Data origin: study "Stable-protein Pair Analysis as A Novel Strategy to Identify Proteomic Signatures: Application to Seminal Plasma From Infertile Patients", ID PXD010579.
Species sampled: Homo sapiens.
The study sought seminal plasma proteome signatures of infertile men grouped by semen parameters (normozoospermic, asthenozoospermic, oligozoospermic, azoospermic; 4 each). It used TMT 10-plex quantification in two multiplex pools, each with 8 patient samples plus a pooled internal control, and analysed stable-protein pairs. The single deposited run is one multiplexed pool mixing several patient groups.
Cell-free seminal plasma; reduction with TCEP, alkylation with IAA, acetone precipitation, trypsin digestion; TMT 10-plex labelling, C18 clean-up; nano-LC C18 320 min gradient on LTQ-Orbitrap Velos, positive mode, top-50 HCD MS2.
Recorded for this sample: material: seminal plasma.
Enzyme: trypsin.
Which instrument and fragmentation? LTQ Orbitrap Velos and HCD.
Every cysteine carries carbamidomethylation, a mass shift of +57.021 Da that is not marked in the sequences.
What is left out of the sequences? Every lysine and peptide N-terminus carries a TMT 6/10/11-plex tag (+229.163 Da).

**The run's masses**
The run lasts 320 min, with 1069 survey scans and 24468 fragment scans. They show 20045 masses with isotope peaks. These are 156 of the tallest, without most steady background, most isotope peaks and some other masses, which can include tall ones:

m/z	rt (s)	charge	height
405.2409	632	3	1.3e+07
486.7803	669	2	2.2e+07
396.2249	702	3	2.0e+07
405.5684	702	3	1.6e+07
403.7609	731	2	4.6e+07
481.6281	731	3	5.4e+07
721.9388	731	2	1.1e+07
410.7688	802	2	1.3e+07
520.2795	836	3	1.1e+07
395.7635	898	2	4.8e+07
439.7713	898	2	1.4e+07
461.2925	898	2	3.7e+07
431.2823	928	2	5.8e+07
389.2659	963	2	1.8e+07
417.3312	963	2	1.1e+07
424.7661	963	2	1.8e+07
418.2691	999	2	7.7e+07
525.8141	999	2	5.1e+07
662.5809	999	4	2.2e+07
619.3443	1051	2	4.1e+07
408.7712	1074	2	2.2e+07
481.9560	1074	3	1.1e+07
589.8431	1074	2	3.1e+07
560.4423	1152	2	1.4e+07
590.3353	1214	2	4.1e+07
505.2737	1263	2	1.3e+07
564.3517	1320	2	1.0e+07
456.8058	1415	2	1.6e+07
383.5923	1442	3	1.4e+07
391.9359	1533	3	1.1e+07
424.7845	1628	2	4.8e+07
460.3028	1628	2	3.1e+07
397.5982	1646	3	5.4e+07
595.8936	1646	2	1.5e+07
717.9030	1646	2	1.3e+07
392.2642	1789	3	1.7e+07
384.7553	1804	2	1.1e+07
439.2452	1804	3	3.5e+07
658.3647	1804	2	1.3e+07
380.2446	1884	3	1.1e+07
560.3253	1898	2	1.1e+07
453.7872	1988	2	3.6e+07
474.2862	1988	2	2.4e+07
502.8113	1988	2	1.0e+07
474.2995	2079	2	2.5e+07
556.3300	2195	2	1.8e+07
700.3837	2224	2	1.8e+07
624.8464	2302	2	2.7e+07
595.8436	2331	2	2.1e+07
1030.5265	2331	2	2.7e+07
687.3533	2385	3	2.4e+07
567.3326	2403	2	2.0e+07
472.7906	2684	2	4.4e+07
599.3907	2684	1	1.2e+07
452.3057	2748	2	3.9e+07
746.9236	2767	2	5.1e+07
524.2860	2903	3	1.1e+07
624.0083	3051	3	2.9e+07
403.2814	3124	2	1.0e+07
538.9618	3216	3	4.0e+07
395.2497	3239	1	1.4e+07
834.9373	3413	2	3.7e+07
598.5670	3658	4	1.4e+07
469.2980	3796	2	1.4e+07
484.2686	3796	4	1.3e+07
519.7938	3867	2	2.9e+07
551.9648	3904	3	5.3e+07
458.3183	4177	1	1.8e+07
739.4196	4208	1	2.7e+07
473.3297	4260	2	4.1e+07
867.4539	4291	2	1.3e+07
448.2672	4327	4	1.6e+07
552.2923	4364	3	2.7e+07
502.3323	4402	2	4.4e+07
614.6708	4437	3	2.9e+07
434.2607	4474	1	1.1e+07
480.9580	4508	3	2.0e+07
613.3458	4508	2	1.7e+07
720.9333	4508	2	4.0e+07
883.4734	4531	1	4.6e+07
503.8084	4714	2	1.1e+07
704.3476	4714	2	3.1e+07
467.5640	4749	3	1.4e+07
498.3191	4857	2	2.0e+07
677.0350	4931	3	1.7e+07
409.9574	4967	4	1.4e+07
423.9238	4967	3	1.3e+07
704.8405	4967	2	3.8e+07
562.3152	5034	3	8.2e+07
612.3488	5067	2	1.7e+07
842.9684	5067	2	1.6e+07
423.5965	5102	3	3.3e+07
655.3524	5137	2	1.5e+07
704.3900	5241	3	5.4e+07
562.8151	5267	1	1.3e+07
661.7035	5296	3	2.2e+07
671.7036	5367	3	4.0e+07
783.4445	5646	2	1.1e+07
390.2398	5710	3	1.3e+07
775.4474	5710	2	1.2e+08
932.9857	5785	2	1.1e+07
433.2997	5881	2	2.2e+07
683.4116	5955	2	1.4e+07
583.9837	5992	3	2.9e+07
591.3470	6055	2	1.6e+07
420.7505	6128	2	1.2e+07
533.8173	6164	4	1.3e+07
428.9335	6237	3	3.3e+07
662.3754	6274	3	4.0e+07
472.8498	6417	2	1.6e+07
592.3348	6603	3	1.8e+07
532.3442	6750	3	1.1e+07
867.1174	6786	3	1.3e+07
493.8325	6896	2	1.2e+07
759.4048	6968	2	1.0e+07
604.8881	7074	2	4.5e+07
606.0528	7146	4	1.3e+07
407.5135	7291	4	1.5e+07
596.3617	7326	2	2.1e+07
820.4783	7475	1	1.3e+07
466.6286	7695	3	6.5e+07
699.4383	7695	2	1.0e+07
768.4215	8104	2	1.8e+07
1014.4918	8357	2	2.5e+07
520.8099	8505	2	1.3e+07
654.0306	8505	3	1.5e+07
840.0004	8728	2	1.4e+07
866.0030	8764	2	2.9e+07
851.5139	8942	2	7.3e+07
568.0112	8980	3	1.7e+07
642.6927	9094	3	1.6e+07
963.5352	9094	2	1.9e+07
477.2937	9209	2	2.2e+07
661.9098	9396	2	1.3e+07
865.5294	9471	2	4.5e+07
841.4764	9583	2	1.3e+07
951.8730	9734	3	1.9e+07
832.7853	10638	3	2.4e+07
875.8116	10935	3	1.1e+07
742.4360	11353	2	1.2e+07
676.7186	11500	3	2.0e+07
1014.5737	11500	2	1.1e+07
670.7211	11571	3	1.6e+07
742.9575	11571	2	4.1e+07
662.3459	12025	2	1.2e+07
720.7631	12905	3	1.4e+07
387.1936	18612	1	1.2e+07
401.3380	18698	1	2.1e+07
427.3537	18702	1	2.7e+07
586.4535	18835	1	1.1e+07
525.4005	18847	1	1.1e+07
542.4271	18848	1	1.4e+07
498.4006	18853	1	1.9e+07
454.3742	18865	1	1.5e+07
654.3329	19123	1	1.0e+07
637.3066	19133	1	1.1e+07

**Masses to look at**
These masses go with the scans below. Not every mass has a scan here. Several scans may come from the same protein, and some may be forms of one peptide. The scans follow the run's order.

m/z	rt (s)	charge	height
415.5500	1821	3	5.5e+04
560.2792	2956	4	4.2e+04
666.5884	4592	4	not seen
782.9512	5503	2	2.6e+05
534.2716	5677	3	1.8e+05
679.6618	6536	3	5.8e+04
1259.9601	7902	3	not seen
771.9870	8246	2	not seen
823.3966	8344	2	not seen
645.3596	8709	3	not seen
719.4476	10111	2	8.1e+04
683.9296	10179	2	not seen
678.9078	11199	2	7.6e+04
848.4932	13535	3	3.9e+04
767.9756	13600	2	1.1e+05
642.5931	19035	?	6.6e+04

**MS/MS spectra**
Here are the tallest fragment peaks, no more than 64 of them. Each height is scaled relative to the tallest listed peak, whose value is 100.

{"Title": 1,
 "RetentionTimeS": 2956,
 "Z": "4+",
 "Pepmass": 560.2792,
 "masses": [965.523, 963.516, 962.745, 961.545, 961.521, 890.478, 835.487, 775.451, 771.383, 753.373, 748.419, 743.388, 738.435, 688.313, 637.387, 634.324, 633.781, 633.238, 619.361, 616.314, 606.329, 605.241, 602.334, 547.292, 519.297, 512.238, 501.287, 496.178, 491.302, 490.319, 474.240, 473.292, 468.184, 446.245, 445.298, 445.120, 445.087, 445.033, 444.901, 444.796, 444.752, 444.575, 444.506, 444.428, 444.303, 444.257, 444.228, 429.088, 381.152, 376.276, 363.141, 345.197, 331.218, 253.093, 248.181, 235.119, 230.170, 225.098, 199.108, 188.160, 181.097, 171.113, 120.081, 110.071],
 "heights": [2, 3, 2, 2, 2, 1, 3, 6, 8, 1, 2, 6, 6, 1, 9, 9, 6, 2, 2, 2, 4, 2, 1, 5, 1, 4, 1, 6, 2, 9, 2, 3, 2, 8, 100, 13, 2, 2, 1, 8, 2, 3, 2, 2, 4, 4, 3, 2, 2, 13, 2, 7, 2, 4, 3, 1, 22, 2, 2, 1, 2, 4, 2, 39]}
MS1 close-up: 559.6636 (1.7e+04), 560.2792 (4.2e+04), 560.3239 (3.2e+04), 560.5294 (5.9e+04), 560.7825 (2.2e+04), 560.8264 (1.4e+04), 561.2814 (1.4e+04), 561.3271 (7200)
Fragment assignments: 110.071: imm. H, 120.081: imm. F, 230.170: whole tag, 331.218: b1, 376.276: y1, 381.152: int(HDQ), 444.228: y9^3+, 446.245: b2, 473.292: y2-NH3, 490.319: y2, 496.178: int(HDQD), 512.238: b7^2+, 519.297: a3, 547.292: b3, 606.329: a4, 616.314: b4-H2O, 633.781: b9^2+, 634.324: b4, 637.387: y3, 738.435: y4, 743.388: a5, 753.373: b5-H2O, 771.383: b5, 835.487: y5
Best candidate: TDTSHHDQDHPTFNK
Match confidence: confident
Source protein: Alpha-1-antitrypsin (SERPINA1, P01009)

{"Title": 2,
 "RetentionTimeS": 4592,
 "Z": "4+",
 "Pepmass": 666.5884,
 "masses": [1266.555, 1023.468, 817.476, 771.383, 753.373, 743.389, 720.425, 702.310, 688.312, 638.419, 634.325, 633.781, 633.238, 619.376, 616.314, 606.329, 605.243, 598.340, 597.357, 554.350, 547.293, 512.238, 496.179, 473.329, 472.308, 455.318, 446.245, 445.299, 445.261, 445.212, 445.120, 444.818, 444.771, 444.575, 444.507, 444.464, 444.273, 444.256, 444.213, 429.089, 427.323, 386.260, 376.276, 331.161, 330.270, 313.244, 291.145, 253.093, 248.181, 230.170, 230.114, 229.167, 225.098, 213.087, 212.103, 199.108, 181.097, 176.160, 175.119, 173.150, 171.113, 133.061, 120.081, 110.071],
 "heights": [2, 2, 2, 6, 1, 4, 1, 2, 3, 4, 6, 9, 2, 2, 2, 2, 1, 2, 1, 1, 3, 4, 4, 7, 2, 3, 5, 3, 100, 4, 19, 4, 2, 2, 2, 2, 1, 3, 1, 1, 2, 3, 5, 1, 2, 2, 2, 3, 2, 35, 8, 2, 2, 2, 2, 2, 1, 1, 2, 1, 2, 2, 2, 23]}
Compared with scan 1, this peptide measures about 425.24 Da heavier. Recurring here: scan 1's b2, b3, b4, b5, b7^2+ and b9^2+.
Fragment assignments: 110.071: imm. H, 120.081: imm. F, 133.061: y1, 212.103: y2-H2O, 213.087: y2-NH3, 230.114: y2, 230.170: whole tag, 331.161: y3, 446.245: b2, 496.179: int(HDQD), 512.238: b7^2+, 547.293: b3, 606.329: a4, 616.314: b4-H2O, 619.376: int(FNK), 633.781: b9^2+, 634.325: b4, 702.310: b10^2+, 720.425: int(TFNK), 743.389: a5, 753.373: b5-H2O, 771.383: b5, 817.476: int(PTFNK), 1023.468: b7, 1266.555: b9
Best candidate: TDTSHHDQDHPTFNKITPN
Match confidence: confident
Source protein: Alpha-1-antitrypsin (SERPINA1, P01009)

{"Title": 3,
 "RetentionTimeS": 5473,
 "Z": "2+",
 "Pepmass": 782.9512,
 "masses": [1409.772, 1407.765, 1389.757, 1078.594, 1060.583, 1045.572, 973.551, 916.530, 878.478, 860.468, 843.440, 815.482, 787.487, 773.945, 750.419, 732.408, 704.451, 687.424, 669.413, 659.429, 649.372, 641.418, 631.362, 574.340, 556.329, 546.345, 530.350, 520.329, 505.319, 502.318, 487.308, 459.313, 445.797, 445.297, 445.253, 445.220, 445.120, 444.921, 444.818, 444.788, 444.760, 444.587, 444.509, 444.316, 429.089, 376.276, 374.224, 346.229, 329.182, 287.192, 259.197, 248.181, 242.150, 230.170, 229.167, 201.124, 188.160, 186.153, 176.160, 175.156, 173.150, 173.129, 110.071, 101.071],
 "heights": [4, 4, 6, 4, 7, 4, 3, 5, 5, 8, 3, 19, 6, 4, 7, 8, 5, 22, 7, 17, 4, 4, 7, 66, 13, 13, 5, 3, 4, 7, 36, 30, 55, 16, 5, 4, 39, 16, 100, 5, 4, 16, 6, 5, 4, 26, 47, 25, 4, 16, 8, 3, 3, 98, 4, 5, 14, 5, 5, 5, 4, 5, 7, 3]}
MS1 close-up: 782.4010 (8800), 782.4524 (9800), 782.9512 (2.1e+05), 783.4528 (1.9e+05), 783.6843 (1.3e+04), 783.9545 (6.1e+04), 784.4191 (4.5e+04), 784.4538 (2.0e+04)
Fragment assignments: 101.071: imm. Q, 230.170: whole tag, 259.197: a1, 287.192: b1, 376.276: y1, 459.313: a3, 487.308: b3, 687.424: y4-NH3, 704.451: y4, 773.945: p-H2O^2+, 843.440: b7-H2O, 1060.583: y8-H2O, 1078.594: y8
Best candidate: GVTTASDVQTK
Match confidence: doubtful
Source protein: Calicin (CCIN, Q13939), if the peptide is right

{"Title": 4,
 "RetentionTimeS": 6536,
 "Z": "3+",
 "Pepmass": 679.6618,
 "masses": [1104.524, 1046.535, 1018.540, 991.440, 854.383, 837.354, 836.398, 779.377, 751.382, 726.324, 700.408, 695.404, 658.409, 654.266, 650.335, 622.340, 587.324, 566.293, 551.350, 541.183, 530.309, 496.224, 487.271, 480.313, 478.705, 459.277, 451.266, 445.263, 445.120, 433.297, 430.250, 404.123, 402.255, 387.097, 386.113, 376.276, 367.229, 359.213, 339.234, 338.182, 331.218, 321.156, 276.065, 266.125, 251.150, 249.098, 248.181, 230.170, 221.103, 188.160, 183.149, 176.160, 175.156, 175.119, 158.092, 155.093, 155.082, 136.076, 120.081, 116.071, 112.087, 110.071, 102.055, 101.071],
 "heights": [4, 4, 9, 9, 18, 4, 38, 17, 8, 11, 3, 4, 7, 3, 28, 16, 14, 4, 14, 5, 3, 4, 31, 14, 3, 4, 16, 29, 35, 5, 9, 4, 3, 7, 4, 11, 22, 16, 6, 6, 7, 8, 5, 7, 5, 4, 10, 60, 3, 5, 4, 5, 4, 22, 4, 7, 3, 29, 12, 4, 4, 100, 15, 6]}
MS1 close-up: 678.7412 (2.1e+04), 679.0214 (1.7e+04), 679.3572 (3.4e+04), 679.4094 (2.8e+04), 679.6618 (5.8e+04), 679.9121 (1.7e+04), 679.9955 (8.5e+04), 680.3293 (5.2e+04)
Fragment assignments: 101.071: imm. Q, 102.055: imm. E, 110.071: imm. H, 112.087: imm. R-NH3, 136.076: imm. Y, 155.082: int(GP), 158.092: y1-NH3, 175.119: y1, 230.170: whole tag, 251.150: int(LH), 266.125: int(HQ), 276.065: int(CD), 321.156: y2-NH3, 331.218: a1, 338.182: y2, 359.213: b1, 402.255: a2, 404.123: int(QCD), 430.250: b2, 451.266: y3, 459.277: a3, 487.271: b3, 496.224: y7^2+, 541.183: int(HQCD), 566.293: y4, 622.340: a4, 650.335: b4, 726.324: y5, 751.382: a5, 779.377: b5, 836.398: b6, 837.354: y6-NH3, 854.383: y6, 991.440: y7, 1018.540: a8, 1046.535: b8, 1104.524: y8
Best candidate: EAGYEGPLHQCDIYR
Match confidence: confident
Source protein: Angiotensin-converting enzyme (ACE, P12821)

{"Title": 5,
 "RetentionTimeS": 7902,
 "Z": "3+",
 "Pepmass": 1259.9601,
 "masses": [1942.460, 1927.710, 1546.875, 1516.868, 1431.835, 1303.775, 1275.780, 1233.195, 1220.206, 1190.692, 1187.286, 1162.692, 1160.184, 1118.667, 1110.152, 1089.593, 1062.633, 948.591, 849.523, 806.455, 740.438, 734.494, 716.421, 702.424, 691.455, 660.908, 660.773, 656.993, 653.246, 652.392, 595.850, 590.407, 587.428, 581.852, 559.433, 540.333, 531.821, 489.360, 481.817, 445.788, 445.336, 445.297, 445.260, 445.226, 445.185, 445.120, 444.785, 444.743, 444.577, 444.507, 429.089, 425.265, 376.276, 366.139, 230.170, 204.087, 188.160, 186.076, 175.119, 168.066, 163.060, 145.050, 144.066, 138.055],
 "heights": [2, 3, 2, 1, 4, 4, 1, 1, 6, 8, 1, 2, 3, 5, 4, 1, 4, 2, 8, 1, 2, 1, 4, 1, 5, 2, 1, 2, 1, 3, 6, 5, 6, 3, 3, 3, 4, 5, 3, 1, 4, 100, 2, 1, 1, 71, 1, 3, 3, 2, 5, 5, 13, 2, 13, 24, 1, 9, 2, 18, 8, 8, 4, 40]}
Fragment assignments: 138.055: oxonium HexNAc fragment, 144.066: oxonium HexNAc fragment, 168.066: oxonium HexNAc-2H2O, 186.076: oxonium HexNAc-H2O, 204.087: oxonium HexNAc, 230.170: whole tag, 366.139: oxonium HexHexNAc, 376.276: y1, 425.265: b3^2+, 489.360: y2, 531.821: b5^2+, 559.433: a1, 587.428: b1, 590.407: y3, 595.850: b6^2+, 652.392: b7^2+, 691.455: y4, 716.421: b8^2+, 734.494: b2, 849.523: b3, 948.591: b4, 1062.633: b5, 1118.667: Y0^2+, 1162.692: a6, 1190.692: b6, 1220.206: Y1^2+, 1275.780: a7, 1303.775: b7, 1431.835: b8
Best candidate: KFDVNQLQN(HexNAc2Hex7)TTIK with an M+1 precursor
Match confidence: fairly confident
Source protein: Angiotensin-converting enzyme (ACE, P12821)

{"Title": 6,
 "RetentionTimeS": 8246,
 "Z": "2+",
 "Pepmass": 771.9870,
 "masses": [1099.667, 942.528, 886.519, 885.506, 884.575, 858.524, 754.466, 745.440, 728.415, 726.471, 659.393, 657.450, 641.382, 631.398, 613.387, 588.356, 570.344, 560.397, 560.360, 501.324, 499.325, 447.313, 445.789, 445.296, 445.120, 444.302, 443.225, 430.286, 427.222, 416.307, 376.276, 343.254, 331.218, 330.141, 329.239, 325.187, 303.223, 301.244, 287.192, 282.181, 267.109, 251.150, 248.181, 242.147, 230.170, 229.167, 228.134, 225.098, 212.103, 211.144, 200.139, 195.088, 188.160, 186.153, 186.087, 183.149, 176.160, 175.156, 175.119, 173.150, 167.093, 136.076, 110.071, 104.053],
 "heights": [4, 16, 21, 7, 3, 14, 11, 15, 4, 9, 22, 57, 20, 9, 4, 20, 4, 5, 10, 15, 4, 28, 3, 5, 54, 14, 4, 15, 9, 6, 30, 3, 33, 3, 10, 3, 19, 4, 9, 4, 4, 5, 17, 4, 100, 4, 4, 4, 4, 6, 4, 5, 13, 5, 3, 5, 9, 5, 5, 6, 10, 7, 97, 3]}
Fragment assignments: 230.170: whole tag, 282.181: int(PLA), 303.223: a1, 325.187: int(NLP), 330.141: int(GSAN), 331.218: b1, 376.276: y1, 416.307: a2, 430.286: y2-NH3, 444.302: b2, 447.313: y2, 501.324: b3, 560.360: a4, 560.397: y3, 570.344: b4-H2O, 588.356: b4, 631.398: a5, 641.382: b5-H2O, 657.450: y4, 659.393: b5, 858.524: a7, 884.575: y6, 886.519: b7, 1099.667: y9
Best candidate: TLGSANLPLAK
Match confidence: confident
Source protein: Angiotensin-converting enzyme (ACE, P12821)

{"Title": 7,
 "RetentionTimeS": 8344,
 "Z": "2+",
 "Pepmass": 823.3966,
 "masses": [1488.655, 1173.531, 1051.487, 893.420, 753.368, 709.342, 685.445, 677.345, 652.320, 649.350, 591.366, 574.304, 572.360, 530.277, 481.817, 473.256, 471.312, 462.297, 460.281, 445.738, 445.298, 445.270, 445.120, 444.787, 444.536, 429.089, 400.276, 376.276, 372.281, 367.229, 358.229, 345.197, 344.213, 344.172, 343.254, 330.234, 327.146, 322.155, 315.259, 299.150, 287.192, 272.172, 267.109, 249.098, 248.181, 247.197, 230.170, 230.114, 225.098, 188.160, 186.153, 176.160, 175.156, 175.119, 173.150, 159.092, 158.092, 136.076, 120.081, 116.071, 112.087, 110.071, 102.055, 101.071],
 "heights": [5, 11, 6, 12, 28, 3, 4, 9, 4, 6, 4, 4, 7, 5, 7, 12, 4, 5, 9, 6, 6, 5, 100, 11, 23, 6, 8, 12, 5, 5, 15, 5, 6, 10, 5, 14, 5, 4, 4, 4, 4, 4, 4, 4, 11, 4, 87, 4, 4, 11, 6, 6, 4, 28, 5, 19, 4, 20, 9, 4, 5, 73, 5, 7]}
Fragment assignments: 101.071: imm. Q, 112.087: imm. R-NH3, 120.081: imm. F, 136.076: imm. Y, 158.092: y1-NH3, 159.092: imm. W, 175.119: y1, 230.114: int(TGA), 230.170: whole tag, 330.234: a1, 344.172: y2-NH3, 358.229: b1, 473.256: b2, 530.277: b3, 649.350: a4, 652.320: y5, 677.345: b4, 753.368: y6, 893.420: b6, 1051.487: b8, 1173.531: y10
Best candidate: QDGFTDTGAYWR
Match confidence: confident
Source protein: Angiotensin-converting enzyme (ACE, P12821)

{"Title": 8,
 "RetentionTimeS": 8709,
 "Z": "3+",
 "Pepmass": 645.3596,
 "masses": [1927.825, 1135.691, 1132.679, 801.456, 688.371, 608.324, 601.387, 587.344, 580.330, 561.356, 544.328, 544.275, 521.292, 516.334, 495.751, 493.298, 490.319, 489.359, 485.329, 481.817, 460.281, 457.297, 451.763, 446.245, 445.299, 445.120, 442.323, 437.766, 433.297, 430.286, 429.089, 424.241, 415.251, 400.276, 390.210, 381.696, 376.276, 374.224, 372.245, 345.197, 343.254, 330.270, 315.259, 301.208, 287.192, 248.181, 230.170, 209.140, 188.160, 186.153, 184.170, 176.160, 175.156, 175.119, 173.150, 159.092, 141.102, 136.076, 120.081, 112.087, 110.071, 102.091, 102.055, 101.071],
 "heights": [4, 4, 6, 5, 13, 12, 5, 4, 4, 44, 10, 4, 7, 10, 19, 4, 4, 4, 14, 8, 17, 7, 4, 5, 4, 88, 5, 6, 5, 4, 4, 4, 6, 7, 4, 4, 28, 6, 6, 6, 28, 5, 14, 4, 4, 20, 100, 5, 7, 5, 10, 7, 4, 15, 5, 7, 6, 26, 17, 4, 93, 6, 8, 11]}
Fragment assignments: 101.071: imm. Q, 102.055: imm. E, 136.076: imm. Y, 230.170: whole tag, 301.208: b1, 372.245: b2, 376.276: y1, 485.329: b3, 490.319: y2
Best candidate: AALPAQELEEYNK
Match confidence: doubtful
Source protein: Angiotensin-converting enzyme (ACE, P12821), if the peptide is right

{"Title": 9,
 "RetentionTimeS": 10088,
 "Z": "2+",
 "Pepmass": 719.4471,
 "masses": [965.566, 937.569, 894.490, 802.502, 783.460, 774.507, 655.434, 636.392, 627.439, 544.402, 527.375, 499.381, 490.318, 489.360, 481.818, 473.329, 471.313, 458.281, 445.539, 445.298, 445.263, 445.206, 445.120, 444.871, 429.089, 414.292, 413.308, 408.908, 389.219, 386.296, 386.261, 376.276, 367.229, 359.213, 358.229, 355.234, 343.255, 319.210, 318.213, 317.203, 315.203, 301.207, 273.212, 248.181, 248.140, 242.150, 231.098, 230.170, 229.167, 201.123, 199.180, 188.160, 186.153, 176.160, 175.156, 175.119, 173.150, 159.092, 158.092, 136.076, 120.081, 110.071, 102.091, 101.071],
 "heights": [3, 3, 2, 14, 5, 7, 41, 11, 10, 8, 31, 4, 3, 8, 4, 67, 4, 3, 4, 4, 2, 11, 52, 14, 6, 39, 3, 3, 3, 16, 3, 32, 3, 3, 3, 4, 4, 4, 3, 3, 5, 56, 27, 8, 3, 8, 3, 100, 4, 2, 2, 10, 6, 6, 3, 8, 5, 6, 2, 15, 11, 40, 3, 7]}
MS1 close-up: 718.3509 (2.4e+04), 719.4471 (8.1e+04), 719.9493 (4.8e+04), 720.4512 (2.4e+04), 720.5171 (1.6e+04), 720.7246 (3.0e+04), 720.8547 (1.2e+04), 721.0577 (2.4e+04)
Fragment assignments: 101.071: imm. Q, 120.081: imm. F, 136.076: imm. Y, 230.170: whole tag, 242.150: int(LQ), 273.212: a1, 301.207: b1, 355.234: int(ILQ), 376.276: y1, 386.296: a2, 389.219: int(LQF), 414.292: b2, 473.329: y2, 499.381: a3, 527.375: b3, 627.439: a4, 636.392: y3, 655.434: b4, 774.507: a5, 783.460: y4, 802.502: b5, 894.490: y5-NH3, 937.569: a6, 965.566: b6
Best candidate: AILQFYPK
Match confidence: confident
Source protein: Angiotensin-converting enzyme (ACE, P12821)

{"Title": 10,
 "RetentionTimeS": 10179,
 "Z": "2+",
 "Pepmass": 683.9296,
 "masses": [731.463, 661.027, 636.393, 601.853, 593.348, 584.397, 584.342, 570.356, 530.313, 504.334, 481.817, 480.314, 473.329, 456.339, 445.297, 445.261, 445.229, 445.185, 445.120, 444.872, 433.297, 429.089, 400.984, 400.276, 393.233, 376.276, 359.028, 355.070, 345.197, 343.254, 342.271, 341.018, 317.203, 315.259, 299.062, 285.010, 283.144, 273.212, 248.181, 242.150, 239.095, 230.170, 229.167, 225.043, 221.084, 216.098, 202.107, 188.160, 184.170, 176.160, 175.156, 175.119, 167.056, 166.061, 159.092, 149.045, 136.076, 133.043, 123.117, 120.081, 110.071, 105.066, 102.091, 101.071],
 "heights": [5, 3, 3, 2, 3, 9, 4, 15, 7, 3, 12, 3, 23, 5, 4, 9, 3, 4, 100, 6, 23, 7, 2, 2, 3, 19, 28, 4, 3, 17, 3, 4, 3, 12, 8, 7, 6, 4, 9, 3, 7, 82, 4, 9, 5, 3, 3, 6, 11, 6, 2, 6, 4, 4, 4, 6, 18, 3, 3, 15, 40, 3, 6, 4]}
Compared with scan 9, the neutral mass is about 71.03 Da lighter. Shared peaks include that scan's y1, y2 and y3. Moved by the same mass: that scan's b2 to 343.254 (b1 here), b3 to 456.339 (b2 here), b4 to 584.397 (b3 here), b5 to 731.463 (b4 here).
Fragment assignments: 101.071: imm. Q, 120.081: imm. F, 136.076: imm. Y, 230.170: whole tag, 315.259: a1, 343.254: b1, 376.276: y1, 456.339: b2, 473.329: y2, 584.397: b3, 636.393: y3, 731.463: b4
Best candidate: ILQFYPK
Match confidence: confident
Source protein: Angiotensin-converting enzyme (ACE, P12821)

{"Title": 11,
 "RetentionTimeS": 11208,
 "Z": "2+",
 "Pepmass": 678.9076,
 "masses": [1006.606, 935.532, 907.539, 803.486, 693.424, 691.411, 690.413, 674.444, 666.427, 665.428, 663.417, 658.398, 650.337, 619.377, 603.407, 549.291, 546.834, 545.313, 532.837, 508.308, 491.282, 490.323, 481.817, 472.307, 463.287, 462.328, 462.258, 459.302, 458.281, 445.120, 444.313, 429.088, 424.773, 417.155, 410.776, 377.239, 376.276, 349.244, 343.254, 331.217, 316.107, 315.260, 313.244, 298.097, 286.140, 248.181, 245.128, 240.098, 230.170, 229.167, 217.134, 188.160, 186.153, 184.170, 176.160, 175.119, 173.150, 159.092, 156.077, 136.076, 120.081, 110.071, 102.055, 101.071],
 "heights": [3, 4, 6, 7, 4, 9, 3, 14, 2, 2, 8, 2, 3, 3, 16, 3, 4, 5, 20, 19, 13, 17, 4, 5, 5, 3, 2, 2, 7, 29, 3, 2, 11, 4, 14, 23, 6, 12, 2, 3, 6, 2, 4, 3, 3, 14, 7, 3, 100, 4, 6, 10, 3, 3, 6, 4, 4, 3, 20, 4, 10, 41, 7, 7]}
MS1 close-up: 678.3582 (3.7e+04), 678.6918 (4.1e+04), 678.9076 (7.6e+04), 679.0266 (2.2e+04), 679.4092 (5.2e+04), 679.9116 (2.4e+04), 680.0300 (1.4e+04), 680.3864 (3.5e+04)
Fragment assignments: none
Best candidate: unknown

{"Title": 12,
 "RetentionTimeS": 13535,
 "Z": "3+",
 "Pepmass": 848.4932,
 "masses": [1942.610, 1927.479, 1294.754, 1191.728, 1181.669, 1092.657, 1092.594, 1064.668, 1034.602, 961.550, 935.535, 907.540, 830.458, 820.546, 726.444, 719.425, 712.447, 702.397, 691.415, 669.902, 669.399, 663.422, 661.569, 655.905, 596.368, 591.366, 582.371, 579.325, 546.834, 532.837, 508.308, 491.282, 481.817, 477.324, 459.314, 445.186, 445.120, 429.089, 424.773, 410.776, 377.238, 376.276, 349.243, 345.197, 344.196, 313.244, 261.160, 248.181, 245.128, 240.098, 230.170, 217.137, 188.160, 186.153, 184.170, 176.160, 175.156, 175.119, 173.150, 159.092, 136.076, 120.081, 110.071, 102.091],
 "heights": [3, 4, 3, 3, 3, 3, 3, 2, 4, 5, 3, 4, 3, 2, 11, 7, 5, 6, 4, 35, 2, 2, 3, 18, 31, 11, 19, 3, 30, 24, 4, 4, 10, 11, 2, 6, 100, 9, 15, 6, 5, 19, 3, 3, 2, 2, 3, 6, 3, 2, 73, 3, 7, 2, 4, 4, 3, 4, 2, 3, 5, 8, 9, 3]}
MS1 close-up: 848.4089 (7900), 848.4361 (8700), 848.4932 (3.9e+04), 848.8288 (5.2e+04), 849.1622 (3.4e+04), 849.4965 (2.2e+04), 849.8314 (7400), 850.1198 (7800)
Fragment assignments: 120.081: imm. F, 230.170: whole tag, 344.196: int(PFV), 349.243: a1, 376.276: y1, 377.238: b1, 424.773: b3^2+, 459.314: y2-H2O, 477.324: y2, 491.282: b2, 546.834: b5^2+, 591.366: y3, 596.368: b6^2+, 669.902: b7^2+, 702.397: y4-NH3, 719.425: y4, 726.444: b8^2+, 820.546: a3, 830.458: y5-H2O, 961.550: y6, 1064.668: a5, 1092.594: y7, 1092.657: b5, 1191.728: b6
Best candidate: FNKPFVFLMIEQNTK
Match confidence: confident
Source protein: Alpha-1-antitrypsin (SERPINA1, P01009)

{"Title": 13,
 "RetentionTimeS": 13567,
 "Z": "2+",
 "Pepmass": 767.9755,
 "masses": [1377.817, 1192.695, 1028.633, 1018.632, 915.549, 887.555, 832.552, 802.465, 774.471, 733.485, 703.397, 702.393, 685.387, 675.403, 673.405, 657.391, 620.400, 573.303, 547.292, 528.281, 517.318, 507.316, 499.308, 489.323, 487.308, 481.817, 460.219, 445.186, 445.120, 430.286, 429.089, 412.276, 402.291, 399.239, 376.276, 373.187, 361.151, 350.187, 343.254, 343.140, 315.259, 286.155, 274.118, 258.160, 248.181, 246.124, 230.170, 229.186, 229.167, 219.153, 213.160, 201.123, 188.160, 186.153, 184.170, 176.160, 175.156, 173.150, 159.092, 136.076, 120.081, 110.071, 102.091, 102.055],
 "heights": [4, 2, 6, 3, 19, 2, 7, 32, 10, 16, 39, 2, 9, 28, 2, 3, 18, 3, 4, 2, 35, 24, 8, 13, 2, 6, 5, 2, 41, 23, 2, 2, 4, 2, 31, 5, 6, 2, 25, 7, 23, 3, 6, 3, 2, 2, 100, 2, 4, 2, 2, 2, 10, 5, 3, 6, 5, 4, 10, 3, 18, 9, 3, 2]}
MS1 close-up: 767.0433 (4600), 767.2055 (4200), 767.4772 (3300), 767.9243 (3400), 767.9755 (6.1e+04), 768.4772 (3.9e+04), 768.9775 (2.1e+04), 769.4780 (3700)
Fragment assignments: 159.092: imm. W, 213.160: int(VL), 230.170: whole tag, 246.124: int(SW-CO), 258.160: int(WV-CO), 274.118: int(SW), 286.155: int(WV), 315.259: a1, 343.140: int(SSW-H2O), 343.254: b1, 361.151: int(SSW), 373.187: int(SWV), 376.276: y1, 399.239: int(WVL), 402.291: a2, 412.276: b2-H2O, 430.286: b2, 460.219: int(SSWV), 489.323: a3, 499.308: b3-H2O, 507.316: y2, 517.318: b3, 620.400: y3, 675.403: a4, 685.387: b4-H2O, 703.397: b4, 733.485: y4, 774.471: a5, 802.465: b5, 832.552: y5, 887.555: a6, 915.549: b6, 1018.632: y6, 1028.633: b7, 1192.695: y8
Best candidate: LSSWVLLMK
Match confidence: confident
Source protein: Alpha-1-antitrypsin (SERPINA1, P01009)

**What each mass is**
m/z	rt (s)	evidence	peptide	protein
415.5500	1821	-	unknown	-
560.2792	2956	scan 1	TDTSHHDQDHPTFNK	SERPINA1
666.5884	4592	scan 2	TDTSHHDQDHPTFNKITPN	SERPINA1
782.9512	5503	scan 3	GVTTASDVQTK (only a guess)	CCIN, if the peptide is right
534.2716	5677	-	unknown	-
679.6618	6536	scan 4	EAGYEGPLHQCDIYR	ACE
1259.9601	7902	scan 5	KFDVNQLQN(HexNAc2Hex7)TTIK with an M+1 precursor	ACE
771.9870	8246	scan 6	TLGSANLPLAK	ACE
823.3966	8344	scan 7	QDGFTDTGAYWR	ACE
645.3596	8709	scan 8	AALPAQELEEYNK (only a guess)	ACE, if the peptide is right
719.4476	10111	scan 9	AILQFYPK	ACE
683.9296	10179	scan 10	ILQFYPK	ACE
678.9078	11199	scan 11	unknown	-
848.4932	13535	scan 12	FNKPFVFLMIEQNTK	SERPINA1
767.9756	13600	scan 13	LSSWVLLMK	SERPINA1
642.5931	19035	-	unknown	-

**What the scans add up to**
- Scans 1, 2, 12 and 13: 4 peptides of Alpha-1-antitrypsin (SERPINA1, P01009). These scans cover residues 35-53, 259-267 and 390-404 of its 418 residues.
- Scans 4, 5, 6, 7, 9 and 10: 6 peptides of Angiotensin-converting enzyme (ACE, P12821). These scans cover residues 126-136, 217-228, 547-561, 706-718 and 797-804 of its 1306 residues. Scan 8 may belong here too.